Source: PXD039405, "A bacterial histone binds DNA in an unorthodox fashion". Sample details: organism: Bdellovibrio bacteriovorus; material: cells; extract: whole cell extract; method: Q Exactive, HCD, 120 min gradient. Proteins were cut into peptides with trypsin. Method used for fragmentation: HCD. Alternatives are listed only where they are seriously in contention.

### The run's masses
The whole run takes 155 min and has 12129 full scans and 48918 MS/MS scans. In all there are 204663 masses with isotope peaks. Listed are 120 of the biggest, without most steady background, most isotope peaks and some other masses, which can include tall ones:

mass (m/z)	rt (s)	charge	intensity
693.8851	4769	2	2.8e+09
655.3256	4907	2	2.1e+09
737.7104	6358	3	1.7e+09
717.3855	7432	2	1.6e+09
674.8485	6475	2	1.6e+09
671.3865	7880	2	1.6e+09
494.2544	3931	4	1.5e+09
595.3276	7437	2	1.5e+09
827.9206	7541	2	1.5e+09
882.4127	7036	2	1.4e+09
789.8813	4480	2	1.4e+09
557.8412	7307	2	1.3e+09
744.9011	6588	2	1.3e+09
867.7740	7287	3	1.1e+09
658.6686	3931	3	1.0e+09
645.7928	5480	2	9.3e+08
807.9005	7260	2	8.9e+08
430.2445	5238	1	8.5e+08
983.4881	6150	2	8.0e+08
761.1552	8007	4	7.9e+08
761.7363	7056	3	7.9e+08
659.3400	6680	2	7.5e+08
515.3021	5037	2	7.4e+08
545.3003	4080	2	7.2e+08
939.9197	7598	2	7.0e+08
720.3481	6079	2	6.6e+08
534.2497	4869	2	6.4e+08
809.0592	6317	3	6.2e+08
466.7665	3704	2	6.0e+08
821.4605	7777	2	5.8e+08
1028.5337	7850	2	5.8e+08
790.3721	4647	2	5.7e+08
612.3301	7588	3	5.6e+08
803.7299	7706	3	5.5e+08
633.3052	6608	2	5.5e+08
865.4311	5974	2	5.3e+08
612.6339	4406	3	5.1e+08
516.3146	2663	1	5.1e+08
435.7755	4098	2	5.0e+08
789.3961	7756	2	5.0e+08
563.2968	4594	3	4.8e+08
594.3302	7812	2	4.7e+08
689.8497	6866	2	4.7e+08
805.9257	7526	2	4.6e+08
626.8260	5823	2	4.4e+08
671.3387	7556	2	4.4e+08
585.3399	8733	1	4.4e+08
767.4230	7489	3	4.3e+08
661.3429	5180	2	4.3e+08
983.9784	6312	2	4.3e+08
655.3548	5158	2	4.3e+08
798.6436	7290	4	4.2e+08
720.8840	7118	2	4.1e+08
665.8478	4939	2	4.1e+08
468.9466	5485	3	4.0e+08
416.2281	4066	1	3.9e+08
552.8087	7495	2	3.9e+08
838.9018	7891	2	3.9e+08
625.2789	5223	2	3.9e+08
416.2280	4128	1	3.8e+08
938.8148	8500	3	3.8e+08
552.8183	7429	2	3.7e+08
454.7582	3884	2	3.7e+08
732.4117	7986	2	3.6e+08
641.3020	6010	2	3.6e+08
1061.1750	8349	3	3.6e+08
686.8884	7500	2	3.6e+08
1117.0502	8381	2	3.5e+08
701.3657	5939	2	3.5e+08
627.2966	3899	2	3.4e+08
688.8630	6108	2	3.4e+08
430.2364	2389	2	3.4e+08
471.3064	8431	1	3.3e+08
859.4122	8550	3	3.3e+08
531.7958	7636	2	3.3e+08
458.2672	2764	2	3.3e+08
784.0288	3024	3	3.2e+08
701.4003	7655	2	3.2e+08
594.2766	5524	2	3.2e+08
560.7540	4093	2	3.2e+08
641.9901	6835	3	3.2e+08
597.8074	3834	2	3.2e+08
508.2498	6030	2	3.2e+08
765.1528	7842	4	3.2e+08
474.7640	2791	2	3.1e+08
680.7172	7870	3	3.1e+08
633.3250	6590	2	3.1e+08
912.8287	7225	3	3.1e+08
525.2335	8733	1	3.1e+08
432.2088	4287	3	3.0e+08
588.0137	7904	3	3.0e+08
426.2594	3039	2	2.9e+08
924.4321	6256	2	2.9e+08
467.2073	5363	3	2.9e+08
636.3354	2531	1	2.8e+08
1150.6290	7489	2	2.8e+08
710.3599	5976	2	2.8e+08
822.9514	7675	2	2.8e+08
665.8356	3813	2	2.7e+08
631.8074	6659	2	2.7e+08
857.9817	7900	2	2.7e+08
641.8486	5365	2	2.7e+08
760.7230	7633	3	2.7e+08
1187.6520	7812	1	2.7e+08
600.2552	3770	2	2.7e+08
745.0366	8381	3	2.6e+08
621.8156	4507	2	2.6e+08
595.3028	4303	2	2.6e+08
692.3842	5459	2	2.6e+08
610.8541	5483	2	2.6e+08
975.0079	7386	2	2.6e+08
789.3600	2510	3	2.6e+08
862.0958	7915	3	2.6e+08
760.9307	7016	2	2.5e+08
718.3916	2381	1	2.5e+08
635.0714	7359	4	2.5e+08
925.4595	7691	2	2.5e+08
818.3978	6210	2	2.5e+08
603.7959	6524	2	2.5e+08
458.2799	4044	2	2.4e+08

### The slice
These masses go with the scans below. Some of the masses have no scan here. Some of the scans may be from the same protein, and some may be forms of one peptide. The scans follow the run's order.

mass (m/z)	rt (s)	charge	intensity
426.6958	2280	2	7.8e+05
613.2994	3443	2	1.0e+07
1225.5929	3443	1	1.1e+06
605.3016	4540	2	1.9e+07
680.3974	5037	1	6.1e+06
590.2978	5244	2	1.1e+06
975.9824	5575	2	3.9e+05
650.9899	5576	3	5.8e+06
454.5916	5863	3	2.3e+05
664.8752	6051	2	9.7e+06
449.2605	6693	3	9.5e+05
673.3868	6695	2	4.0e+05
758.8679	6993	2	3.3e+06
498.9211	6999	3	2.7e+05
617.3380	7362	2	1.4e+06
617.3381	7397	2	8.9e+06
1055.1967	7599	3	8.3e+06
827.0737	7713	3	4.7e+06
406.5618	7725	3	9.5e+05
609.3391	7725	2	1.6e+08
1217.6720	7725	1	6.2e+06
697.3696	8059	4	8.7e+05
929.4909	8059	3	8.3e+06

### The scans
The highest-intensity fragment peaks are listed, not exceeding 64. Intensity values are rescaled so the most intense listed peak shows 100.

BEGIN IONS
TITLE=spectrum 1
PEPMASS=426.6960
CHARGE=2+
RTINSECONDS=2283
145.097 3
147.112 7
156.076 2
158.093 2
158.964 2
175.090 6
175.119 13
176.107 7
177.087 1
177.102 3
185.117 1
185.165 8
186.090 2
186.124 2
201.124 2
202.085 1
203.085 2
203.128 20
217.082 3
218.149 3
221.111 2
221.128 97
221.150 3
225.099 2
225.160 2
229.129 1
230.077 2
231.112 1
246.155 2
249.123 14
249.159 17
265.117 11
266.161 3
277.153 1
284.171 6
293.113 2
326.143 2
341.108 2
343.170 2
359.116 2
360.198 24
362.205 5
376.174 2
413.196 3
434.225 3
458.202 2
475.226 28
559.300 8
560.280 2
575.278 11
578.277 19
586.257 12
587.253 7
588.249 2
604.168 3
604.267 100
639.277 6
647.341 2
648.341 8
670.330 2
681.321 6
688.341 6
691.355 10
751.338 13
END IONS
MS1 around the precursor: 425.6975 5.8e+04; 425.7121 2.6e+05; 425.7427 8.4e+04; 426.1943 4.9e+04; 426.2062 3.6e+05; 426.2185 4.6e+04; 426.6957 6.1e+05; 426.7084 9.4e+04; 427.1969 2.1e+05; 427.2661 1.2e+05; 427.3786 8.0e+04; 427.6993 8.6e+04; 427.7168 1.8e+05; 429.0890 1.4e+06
Call: TFEDNAR (confidence 99%)
From: dITP/XTP pyrophosphatase (Bd2701, Q6MJR8)
Peak assignments: 158.093 is y1-NH3, 175.119 is y1, 221.128 is a2, 229.129 is y2-NH3, 230.077 is internal DN, 231.112 is b2-H2O, 246.155 is y2, 249.123 is b2, 341.108 is internal EDN-H2O, 343.170 is y3-NH3, 359.116 is internal EDN, 360.198 is y3, 376.174 is y6++, 458.202 is y4-NH3, 475.226 is y4, 586.257 is y5-H2O, 604.267 is y5, 751.338 is y6

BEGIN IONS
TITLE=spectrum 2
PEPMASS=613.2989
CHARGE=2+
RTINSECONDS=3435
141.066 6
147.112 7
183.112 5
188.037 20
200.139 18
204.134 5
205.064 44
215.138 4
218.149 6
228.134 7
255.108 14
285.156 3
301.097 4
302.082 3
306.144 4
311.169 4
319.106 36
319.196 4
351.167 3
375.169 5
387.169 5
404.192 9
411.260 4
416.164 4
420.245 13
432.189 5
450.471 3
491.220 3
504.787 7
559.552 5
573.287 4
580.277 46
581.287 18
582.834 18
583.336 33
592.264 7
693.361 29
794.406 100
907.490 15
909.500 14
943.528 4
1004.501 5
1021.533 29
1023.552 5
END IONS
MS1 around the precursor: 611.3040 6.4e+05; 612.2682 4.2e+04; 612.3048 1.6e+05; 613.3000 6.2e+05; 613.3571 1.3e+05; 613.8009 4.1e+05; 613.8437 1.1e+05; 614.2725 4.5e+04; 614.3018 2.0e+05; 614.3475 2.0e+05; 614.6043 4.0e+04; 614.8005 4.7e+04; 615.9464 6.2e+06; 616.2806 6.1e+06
Call: GM[Oxidation]NITIC[Carbamidomethyl]TTAK (confidence 99%)
From: Large ribosomal subunit protein uL5 (rplE, Q6MJ25)
Peak assignments: 141.066 is b2-CH4SO, 147.112 is y1, 200.139 is y2-H2O, 205.064 is b2, 215.138 is internal IT, 218.149 is y2, 228.134 is internal NI, 255.108 is b3-CH4SO, 301.097 is b3-H2O, 302.082 is b3-NH3, 319.106 is b3, 319.196 is y3, 375.169 is internal M[Oxidation]NI, 420.245 is y4, 432.189 is b4, 580.277 is y5, 693.361 is y6, 794.406 is y7, 907.490 is y8, 1004.501 is y9-NH3, 1021.533 is y9

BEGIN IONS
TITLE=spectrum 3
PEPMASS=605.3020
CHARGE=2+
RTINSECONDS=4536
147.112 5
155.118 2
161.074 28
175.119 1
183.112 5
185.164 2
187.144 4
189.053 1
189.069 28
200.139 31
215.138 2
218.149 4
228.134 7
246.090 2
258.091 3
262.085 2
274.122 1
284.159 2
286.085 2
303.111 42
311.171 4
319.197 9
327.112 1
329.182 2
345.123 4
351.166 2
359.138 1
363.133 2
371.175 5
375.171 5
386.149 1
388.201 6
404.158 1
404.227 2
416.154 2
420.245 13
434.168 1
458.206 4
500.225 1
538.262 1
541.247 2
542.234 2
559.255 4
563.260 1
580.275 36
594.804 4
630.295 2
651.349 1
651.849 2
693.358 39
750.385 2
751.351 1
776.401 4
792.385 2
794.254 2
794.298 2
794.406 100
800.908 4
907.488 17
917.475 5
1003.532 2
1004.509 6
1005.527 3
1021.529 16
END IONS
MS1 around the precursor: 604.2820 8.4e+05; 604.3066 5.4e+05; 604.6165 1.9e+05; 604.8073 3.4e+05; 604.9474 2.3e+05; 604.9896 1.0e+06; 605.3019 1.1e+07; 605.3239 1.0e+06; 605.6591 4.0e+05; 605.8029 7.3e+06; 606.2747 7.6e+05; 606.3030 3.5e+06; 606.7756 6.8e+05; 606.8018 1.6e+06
Compared with scan 2, this peptide measures about 15.99 Da lighter. Recurring here: scan 2's y2, y3, y4, y5, y6, y7, y8 and y9. Shifted by that mass: that scan's b2 to 189.069, b3 to 303.111.
Call: GMNITIC[Carbamidomethyl]TTAK (confidence 99%)
From: Large ribosomal subunit protein uL5 (rplE, Q6MJ25)
Peak assignments: 147.112 is y1, 161.074 is a2, 187.144 is internal IT-CO, 189.069 is b2, 200.139 is y2-H2O, 215.138 is internal IT, 218.149 is y2, 228.134 is internal NI, 246.090 is internal MN, 262.085 is internal C[Carbamidomethyl]T, 274.122 is internal IC[Carbamidomethyl], 286.085 is b3-NH3, 303.111 is b3, 311.171 is internal NIT-H2O, 319.197 is y3, 329.182 is internal NIT, 345.123 is internal C[Carbamidomethyl]TT-H2O, 363.133 is internal C[Carbamidomethyl]TT, 375.171 is internal TIC[Carbamidomethyl], 420.245 is y4, 434.168 is internal C[Carbamidomethyl]TTA, 580.275 is y5, 693.358 is y6, 776.401 is y7-H2O, 794.406 is y7, 907.488 is y8, 1004.509 is y9-NH3, 1021.529 is y9

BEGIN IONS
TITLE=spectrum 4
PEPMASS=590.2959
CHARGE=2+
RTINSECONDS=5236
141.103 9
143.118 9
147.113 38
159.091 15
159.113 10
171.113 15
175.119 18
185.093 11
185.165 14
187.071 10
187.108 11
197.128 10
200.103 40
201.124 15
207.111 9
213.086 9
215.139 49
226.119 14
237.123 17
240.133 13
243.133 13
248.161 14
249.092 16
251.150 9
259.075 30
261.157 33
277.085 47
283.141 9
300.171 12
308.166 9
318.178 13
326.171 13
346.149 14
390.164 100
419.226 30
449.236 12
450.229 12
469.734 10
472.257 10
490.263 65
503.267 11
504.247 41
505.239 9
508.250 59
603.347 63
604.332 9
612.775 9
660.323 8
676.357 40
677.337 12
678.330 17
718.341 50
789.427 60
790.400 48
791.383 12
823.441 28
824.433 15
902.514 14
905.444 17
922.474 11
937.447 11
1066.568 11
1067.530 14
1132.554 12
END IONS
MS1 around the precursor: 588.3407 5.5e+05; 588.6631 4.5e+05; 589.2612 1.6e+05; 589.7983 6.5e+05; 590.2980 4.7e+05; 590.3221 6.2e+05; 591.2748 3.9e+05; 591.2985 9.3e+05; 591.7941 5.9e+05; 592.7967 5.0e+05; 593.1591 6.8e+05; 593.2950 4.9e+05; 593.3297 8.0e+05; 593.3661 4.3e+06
Call: M[Oxidation]ELWIATGNK via the M+1 peak (confidence 90%)
From: dITP/XTP pyrophosphatase (Bd2701, Q6MJR8)
Peak assignments: 147.113 is y1, 159.091 is imm W, 213.086 is b2-CH4SO, 237.123 is y5-NH3++, 249.092 is a2, 259.075 is b2-H2O, 261.157 is y2, 277.085 is b2, 318.178 is y3, 326.171 is b3-CH4SO, 419.226 is y4, 472.257 is y5-H2O, 490.263 is y5, 603.347 is y6, 789.427 is y7, 902.514 is y8

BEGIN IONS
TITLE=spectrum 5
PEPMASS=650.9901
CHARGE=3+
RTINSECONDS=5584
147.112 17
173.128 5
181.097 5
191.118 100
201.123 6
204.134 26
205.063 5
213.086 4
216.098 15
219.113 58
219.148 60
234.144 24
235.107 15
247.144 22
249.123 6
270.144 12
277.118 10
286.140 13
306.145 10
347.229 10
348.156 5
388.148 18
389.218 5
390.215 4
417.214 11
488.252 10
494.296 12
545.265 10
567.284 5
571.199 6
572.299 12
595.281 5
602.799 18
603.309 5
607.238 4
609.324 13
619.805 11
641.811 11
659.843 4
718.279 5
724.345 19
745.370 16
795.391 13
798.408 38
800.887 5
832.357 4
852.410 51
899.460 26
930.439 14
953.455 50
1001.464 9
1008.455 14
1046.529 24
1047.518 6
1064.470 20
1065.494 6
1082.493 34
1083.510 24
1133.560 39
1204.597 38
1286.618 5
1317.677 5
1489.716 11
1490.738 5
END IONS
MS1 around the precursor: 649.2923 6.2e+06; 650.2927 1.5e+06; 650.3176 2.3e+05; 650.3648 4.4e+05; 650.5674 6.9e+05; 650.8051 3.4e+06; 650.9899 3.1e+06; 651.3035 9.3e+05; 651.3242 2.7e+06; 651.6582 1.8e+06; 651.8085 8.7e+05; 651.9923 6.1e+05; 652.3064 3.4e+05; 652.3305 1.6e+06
Call: VFSQGDIASFTPRPEDGK (confidence 99%)
From: dITP/XTP pyrophosphatase (Bd2701, Q6MJR8)
Peak assignments: 147.112 is y1, 204.134 is y2, 219.148 is a2, 247.144 is b2, 286.140 is internal GDI, 306.145 is internal ASF, 388.148 is internal SQGD, 545.265 is y5, 567.284 is y10++, 595.281 is internal PRPED, 602.799 is y11++, 745.370 is y14++, 798.408 is y7, 800.887 is y15-NH3++, 899.460 is y8, 1046.529 is y9, 1133.560 is y10, 1204.597 is y11, 1317.677 is y12, 1489.716 is y14

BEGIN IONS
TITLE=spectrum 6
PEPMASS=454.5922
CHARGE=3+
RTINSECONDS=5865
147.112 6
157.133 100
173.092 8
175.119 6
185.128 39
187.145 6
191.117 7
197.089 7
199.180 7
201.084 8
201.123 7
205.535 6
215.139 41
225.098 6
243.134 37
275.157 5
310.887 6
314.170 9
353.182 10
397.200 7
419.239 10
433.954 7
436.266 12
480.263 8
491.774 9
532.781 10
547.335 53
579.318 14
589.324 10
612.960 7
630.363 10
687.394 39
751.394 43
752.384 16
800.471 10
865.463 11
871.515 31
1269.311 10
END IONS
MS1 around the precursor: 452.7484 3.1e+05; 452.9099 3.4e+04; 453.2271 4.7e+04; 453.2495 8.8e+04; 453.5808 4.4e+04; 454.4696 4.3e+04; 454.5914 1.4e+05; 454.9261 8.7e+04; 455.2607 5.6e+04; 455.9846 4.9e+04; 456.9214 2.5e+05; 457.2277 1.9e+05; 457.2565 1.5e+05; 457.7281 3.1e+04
Call: ALLEALGM[Oxidation]PFRK (confidence 90%)
From: Large ribosomal subunit protein uL5 (rplE, Q6MJ25)
Peak assignments: 147.112 is y1, 157.133 is a2, 185.128 is b2, 215.139 is internal LE-CO, 243.134 is internal LE, 314.170 is internal LEA, 532.781 is y9++, 547.335 is y4, 589.324 is y10++, 687.394 is y6-CH4SO, 751.394 is y6, 800.471 is y7-CH4SO, 871.515 is y8-CH4SO

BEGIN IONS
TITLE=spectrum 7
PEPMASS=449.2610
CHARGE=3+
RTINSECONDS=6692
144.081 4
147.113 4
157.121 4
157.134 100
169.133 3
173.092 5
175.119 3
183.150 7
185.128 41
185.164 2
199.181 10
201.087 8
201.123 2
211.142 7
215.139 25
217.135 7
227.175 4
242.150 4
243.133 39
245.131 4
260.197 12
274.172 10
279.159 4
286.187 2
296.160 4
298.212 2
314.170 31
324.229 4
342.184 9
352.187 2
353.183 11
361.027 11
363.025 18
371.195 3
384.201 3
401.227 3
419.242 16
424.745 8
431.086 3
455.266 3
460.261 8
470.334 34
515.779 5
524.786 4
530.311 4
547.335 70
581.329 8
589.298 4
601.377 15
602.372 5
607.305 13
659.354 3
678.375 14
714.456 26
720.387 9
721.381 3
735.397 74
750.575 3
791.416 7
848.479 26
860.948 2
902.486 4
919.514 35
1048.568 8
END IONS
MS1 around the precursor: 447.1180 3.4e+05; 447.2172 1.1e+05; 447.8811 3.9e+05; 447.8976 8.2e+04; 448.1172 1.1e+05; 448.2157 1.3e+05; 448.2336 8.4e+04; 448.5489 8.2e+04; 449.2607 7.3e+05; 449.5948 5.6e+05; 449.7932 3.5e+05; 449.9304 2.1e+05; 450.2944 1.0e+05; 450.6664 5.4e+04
Relative to scan 6, the neutral mass is about 15.99 Da lighter. Shared peaks include scan 6's b2, y1 and y4. Shifted by that mass, divided by the ion's charge: that scan's y6 to 735.397, y9++ to 524.786, y10++ to 581.329.
Call: ALLEALGMPFRK (confidence 99%)
From: Large ribosomal subunit protein uL5 (rplE, Q6MJ25)
Peak assignments: 147.113 is y1, 157.134 is a2, 173.092 is internal EA-CO, 185.128 is b2, 199.181 is internal LL-CO, 201.087 is internal EA, 215.139 is internal LE-CO, 217.135 is y3-NH3++, 227.175 is internal LL, 242.150 is internal ALG, 243.133 is internal LE, 245.131 is internal PF, 274.172 is y4++, 286.187 is y2-NH3, 296.160 is internal LEA-H2O, 298.212 is b3, 314.170 is internal LEA, 371.195 is internal EALG, 401.227 is internal PFR, 424.745 is y7++, 460.261 is y8++, 515.779 is y9-H2O++, 524.786 is y9++, 530.311 is y4-NH3, 547.335 is y4, 581.329 is y10++, 678.375 is y5, 735.397 is y6, 848.479 is y7, 902.486 is y8-NH3, 919.514 is y8, 1048.568 is y9

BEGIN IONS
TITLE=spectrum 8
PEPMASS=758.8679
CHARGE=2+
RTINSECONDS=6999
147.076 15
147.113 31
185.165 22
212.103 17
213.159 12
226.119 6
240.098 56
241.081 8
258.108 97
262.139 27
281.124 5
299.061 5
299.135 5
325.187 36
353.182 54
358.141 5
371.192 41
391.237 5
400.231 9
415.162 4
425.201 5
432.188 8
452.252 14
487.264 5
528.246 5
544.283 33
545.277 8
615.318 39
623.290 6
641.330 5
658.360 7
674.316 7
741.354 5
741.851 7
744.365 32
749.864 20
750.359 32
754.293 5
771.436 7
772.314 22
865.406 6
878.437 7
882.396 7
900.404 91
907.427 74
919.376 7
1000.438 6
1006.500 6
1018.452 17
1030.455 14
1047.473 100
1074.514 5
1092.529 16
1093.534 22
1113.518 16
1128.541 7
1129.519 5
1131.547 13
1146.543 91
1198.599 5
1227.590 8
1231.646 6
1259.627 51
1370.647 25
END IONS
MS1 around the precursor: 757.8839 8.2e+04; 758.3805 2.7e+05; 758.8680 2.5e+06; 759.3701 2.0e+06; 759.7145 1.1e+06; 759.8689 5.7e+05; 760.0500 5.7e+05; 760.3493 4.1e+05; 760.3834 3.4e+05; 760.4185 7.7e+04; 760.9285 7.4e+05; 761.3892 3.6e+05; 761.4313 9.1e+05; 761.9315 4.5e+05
Call: EQIVFPEINYDK, carrying a sodium ion in place of a proton (+21.982 Da) at an undetermined site (confidence 90%)
From: Large ribosomal subunit protein uL5 (rplE, Q6MJ25)
Peak assignments: 147.113 is y1, 185.165 is internal IV-CO, 213.159 is internal IV, 240.098 is b2-H2O, 241.081 is b2-NH3, 258.108 is b2, 262.139 is y2, 353.182 is b3-H2O, 371.192 is b3, 425.201 is y3, 452.252 is b4-H2O, 749.864 is precursor-H2O++, 750.359 is precursor-NH3++, 865.406 is b7, 882.396 is y7-H2O, 900.404 is y7, 1030.455 is y8-NH3, 1047.473 is y8, 1074.514 is b9-H2O, 1092.529 is b9, 1128.541 is y9-H2O, 1129.519 is y9-NH3, 1146.543 is y9, 1259.627 is y10

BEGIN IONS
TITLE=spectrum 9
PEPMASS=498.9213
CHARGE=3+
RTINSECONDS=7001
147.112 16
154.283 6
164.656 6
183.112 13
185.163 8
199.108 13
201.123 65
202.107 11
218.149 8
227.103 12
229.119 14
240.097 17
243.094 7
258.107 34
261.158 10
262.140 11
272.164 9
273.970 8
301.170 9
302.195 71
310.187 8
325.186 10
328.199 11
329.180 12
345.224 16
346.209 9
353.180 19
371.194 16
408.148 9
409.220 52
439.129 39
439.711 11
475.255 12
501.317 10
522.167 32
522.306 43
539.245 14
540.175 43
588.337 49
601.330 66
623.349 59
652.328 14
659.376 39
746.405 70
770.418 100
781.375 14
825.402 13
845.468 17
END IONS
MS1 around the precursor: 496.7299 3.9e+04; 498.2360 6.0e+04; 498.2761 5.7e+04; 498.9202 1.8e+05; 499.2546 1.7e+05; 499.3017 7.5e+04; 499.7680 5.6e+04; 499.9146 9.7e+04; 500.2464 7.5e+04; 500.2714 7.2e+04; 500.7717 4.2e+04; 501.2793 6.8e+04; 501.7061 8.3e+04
Compared with scan 8, the neutral mass is about 21.98 Da lighter. The peaks in common include scan 8's b2, b3, y1 and y2.
Call: EQIVFPEINYDK (confidence 99%)
From: Large ribosomal subunit protein uL5 (rplE, Q6MJ25)
Peak assignments: 147.112 is y1, 240.097 is b2-H2O, 258.107 is b2, 262.140 is y2, 353.180 is b3-H2O, 371.194 is b3, 439.711 is y7++, 539.245 is y4, 652.328 is y5, 781.375 is y6, 825.402 is b7-H2O
Probable second peptide in the scan: C[Carbamidomethyl]YDTIVSAIEQAK [z=3] - 218.149 is y2, 346.209 is y3, 439.129 is b3, 540.175 is b4, 588.337 is y5, 746.405 is y7, 845.468 is y8

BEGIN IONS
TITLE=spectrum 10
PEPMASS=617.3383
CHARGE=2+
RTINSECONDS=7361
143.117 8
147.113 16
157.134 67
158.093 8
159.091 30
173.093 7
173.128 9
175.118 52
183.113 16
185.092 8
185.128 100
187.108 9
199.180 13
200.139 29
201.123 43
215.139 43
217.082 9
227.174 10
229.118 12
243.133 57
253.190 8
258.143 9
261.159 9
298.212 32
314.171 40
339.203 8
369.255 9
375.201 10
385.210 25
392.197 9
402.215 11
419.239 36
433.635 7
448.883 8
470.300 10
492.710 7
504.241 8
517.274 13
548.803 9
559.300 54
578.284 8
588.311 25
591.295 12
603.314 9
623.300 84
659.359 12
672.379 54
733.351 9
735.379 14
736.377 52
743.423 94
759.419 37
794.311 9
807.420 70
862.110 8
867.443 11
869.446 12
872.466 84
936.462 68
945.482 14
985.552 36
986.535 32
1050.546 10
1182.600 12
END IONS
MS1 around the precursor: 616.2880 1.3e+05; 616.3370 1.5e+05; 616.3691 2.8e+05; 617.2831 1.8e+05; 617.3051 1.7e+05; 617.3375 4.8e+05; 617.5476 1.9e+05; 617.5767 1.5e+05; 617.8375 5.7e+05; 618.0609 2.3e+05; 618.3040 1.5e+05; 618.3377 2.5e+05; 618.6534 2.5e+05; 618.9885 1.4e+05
Relative to scan 6, the neutral mass is about 128.09 Da lighter. Recurring here: scan 6's b2. Moved by the same mass: that scan's y4 to 419.239 (y3 here), y6 to 623.300 (y5 here).
Call: ALLEALGM[Oxidation]PFR (confidence 99%)
From: Large ribosomal subunit protein uL5 (rplE, Q6MJ25)
Peak assignments: 157.134 is a2, 158.093 is y1-NH3, 175.118 is y1, 185.128 is b2, 298.212 is b3, 314.171 is internal LEA, 402.215 is y3-NH3, 419.239 is y3, 559.300 is y5-CH4SO, 623.300 is y5, 672.379 is y6-CH4SO, 736.377 is y6, 743.423 is y7-CH4SO, 807.420 is y7, 872.466 is y8-CH4SO, 936.462 is y8, 985.552 is y9-CH4SO

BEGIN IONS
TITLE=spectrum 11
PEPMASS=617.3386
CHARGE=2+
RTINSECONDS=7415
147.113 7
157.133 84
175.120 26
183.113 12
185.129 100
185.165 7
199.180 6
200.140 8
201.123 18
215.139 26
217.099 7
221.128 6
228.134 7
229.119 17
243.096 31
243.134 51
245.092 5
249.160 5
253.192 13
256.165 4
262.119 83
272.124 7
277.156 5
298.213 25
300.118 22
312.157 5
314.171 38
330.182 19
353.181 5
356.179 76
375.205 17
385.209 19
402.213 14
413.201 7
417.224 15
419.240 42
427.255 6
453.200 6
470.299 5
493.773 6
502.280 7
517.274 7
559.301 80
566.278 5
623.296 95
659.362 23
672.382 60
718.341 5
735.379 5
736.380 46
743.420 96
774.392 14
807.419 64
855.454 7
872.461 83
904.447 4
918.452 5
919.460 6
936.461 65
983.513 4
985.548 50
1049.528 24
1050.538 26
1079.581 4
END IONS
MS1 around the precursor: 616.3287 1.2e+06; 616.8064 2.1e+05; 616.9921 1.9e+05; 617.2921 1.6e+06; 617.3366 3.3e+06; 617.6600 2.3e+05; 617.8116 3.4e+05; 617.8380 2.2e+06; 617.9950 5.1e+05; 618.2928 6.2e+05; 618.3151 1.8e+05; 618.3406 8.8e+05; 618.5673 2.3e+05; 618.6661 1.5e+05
The same precursor as scan 10. Recurring here: that scan's b2, b3, y1, y3, y5, y6, y7 and y8.
Call: ALLEALGM[Oxidation]PFR (confidence 99%)
From: Large ribosomal subunit protein uL5 (rplE, Q6MJ25)
Peak assignments: 157.133 is a2, 175.120 is y1, 185.129 is b2, 298.213 is b3, 312.157 is y5++, 314.171 is internal LEA, 402.213 is y3-NH3, 419.240 is y3, 427.255 is b4, 502.280 is y4-CH4SO, 559.301 is y5-CH4SO, 566.278 is y4, 623.296 is y5, 672.382 is y6-CH4SO, 736.380 is y6, 743.420 is y7-CH4SO, 807.419 is y7, 872.461 is y8-CH4SO, 918.452 is y8-H2O, 919.460 is y8-H2O iso1, 936.461 is y8, 985.548 is y9-CH4SO

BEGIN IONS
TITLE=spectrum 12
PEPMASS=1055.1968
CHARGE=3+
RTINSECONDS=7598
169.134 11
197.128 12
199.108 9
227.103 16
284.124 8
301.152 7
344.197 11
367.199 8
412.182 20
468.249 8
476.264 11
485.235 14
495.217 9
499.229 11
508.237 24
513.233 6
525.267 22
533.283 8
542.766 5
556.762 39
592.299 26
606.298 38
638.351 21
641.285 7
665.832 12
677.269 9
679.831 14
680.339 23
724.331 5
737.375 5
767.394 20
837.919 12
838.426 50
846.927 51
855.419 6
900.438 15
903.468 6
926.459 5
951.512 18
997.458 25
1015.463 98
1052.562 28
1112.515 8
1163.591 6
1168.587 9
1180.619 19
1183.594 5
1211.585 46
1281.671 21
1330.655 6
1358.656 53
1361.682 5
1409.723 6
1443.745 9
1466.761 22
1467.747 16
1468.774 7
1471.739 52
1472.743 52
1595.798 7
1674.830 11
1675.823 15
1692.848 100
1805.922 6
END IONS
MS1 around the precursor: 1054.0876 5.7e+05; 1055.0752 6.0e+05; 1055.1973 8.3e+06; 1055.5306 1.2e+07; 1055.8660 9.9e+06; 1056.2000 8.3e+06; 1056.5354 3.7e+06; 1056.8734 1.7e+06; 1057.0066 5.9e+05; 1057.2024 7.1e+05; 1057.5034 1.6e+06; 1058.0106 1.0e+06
Call: PAGLHGFGYDPVFIPEGQTQTLAELGTGYK (confidence 99%)
From: dITP/XTP pyrophosphatase (Bd2701, Q6MJR8)
Peak assignments: 169.134 is internal PV-CO, 197.128 is internal PV, 199.108 is internal PE-CO, 227.103 is internal PE, 284.124 is internal PEG, 344.197 is internal PVF, 367.199 is y3, 412.182 is internal PEGQ, 468.249 is y4, 476.264 is b5, 499.229 is b10-H2O++, 508.237 is b10++, 513.233 is internal PEGQT, 525.267 is y5, 533.283 is b6, 556.762 is b11++, 606.298 is b12++, 638.351 is y6, 641.285 is internal PEGQTQ, 679.831 is b13++, 680.339 is b13++ iso1, 737.375 is b8, 767.394 is y7, 837.919 is y16-H2O++, 838.426 is y8, 846.927 is y16++, 900.438 is b9, 903.468 is y17++, 951.512 is y9, 997.458 is b10-H2O, 1015.463 is b10, 1052.562 is y10, 1112.515 is b11, 1163.591 is b22++, 1180.619 is y11, 1183.594 is a12, 1211.585 is b12, 1281.671 is y12, 1330.655 is a13, 1358.656 is b13, 1409.723 is y13, 1443.745 is a14, 1466.761 is y14, 1471.739 is b14, 1472.743 is b14 iso1, 1595.798 is y15, 1674.830 is y16-H2O, 1675.823 is y16-NH3, 1692.848 is y16, 1805.922 is y17

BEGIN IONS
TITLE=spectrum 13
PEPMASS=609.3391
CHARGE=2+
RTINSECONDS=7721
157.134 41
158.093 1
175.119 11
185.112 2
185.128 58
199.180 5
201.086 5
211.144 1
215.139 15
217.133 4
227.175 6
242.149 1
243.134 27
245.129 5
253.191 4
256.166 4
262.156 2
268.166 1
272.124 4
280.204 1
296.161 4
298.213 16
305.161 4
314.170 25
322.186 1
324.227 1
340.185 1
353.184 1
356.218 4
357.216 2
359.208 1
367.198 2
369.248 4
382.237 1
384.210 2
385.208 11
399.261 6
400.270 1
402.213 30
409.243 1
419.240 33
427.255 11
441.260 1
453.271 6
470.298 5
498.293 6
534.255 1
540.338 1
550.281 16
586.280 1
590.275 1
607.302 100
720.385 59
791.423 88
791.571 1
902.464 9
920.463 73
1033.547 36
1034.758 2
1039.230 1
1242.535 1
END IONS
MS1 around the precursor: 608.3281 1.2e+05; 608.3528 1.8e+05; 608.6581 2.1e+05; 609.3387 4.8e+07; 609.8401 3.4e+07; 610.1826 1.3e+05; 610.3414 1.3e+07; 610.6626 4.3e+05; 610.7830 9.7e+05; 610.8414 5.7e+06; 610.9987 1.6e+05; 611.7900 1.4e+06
Relative to scan 10, this peptide measures about 16.00 Da lighter. Recurring here: that scan's b2, b3, y1 and y3. Moved by the same mass: that scan's y5 to 607.302, y6 to 720.385, y7 to 791.423, y8 to 920.463.
Call: ALLEALGMPFR (confidence 99%)
From: Large ribosomal subunit protein uL5 (rplE, Q6MJ25)
Peak assignments: 157.134 is a2, 158.093 is y1-NH3, 175.119 is y1, 185.128 is b2, 199.180 is internal LL-CO, 201.086 is internal EA, 215.139 is internal LE-CO, 217.133 is internal PF-CO, 227.175 is internal LL, 242.149 is internal ALG, 243.134 is internal LE, 245.129 is internal PF, 280.204 is b3-H2O, 296.161 is internal LEA-H2O, 298.213 is b3, 305.161 is y2-NH3, 314.170 is internal LEA, 322.186 is y2, 356.218 is internal LLE, 399.261 is a4, 402.213 is y3-NH3, 409.243 is b4-H2O, 419.240 is y3, 427.255 is b4, 470.298 is a5, 498.293 is b5, 550.281 is y4, 590.275 is y5-NH3, 607.302 is y5, 720.385 is y6, 791.423 is y7, 920.463 is y8, 1033.547 is y9

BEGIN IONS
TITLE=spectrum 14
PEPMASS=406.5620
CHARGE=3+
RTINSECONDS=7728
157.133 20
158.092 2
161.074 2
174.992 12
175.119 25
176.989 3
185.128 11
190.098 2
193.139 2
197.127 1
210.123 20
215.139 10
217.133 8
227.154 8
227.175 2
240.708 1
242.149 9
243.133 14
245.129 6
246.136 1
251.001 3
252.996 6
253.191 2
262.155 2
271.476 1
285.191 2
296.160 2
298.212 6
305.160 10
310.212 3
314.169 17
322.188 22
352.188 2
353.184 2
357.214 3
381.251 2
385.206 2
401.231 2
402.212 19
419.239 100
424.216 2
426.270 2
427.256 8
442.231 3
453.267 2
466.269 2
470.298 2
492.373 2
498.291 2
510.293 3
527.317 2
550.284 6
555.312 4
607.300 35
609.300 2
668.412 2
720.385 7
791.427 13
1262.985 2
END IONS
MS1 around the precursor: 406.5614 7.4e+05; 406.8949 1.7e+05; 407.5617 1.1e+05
Same neutral mass as scan 13, at another charge and at about the same time. Shared peaks include that scan's b5, y1, y2, y3, y4, y5, y6 and y7.
Call: ALLEALGMPFR (confidence 99%)
From: Large ribosomal subunit protein uL5 (rplE, Q6MJ25)
Peak assignments: 157.133 is a2, 158.092 is y1-NH3, 175.119 is y1, 185.128 is b2, 210.123 is y3++, 215.139 is internal LE-CO, 217.133 is internal PF-CO, 227.175 is internal LL, 242.149 is internal ALG, 243.133 is internal LE, 245.129 is internal PF, 296.160 is internal LEA-H2O, 298.212 is b3, 305.160 is y2-NH3, 314.169 is internal LEA, 322.188 is y2, 401.231 is y3-H2O, 402.212 is y3-NH3, 419.239 is y3, 427.256 is b4, 470.298 is a5, 498.291 is b5, 550.284 is y4, 607.300 is y5, 720.385 is y6, 791.427 is y7

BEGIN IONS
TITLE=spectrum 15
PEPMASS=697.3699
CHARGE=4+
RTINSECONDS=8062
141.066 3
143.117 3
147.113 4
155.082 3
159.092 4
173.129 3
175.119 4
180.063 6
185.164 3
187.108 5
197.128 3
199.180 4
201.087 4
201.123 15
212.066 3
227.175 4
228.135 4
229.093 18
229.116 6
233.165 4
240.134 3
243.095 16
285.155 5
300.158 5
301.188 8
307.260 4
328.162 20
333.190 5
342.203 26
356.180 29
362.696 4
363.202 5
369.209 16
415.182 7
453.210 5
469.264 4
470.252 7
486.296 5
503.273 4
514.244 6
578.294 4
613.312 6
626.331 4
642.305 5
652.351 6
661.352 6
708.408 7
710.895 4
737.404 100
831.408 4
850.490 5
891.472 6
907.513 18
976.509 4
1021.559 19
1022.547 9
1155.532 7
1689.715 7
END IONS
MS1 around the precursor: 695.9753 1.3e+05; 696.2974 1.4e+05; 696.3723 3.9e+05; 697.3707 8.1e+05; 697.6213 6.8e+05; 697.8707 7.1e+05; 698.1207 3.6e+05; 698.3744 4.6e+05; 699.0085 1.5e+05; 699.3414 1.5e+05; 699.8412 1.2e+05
Call: NNVWVLGEDAGLVVEGLNGLPGIHSAR (confidence 99%)
From: dITP/XTP pyrophosphatase (Bd2701, Q6MJR8)
Peak assignments: 155.082 is internal PG, 159.092 is imm W, 175.119 is y1, 212.066 is b2-NH3, 228.135 is internal LN, 229.093 is b2, 285.155 is internal GLN, 300.158 is internal LGE, 328.162 is b3, 333.190 is y3, 369.209 is y7++, 415.182 is internal LGED, 470.252 is y4, 514.244 is b4, 613.312 is b5, 652.351 is y13-NH3++, 737.404 is y7, 850.490 is y8, 891.472 is y26+++, 907.513 is y9, 1021.559 is y10, 1155.532 is b11

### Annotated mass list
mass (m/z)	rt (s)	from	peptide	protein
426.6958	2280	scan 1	TFEDNAR	Bd2701
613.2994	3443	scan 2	GM[Oxidation]NITIC[Carbamidomethyl]TTAK	rplE
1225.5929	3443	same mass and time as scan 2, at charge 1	GM[Oxidation]NITIC[Carbamidomethyl]TTAK	rplE
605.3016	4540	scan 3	GMNITIC[Carbamidomethyl]TTAK	rplE
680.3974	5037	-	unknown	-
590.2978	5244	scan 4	M[Oxidation]ELWIATGNK via the M+1 peak	Bd2701
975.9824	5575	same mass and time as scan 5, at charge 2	VFSQGDIASFTPRPEDGK	Bd2701
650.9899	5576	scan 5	VFSQGDIASFTPRPEDGK	Bd2701
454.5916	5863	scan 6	ALLEALGM[Oxidation]PFRK	rplE
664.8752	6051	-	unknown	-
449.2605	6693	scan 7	ALLEALGMPFRK	rplE
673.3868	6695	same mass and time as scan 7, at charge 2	ALLEALGMPFRK	rplE
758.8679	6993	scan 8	EQIVFPEINYDK + a sodium ion in place of a proton (+21.982 Da) (site open)	rplE
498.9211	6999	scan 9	EQIVFPEINYDK	rplE
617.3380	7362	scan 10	ALLEALGM[Oxidation]PFR	rplE
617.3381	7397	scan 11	ALLEALGM[Oxidation]PFR	rplE
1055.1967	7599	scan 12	PAGLHGFGYDPVFIPEGQTQTLAELGTGYK	Bd2701
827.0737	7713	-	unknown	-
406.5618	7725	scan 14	ALLEALGMPFR	rplE
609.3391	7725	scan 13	ALLEALGMPFR	rplE
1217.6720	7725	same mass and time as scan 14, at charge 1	ALLEALGMPFR	rplE
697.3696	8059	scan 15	NNVWVLGEDAGLVVEGLNGLPGIHSAR	Bd2701
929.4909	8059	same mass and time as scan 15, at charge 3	NNVWVLGEDAGLVVEGLNGLPGIHSAR	Bd2701

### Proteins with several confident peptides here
- Scans 1, 4, 5, 12 and 15: 5 peptides of dITP/XTP pyrophosphatase (Bd2701, Q6MJR8). These scans cover residues 1-10, 28-52, 63-89 and 148-177 of its 199 residues.
- Scans 2, 3, 6, 7, 8, 9, 10, 11, 13 and 14: 4 peptides of Large ribosomal subunit protein uL5 (rplE, Q6MJ25). These scans cover residues 134-145, 151-161 and 168-179 of its 179 residues.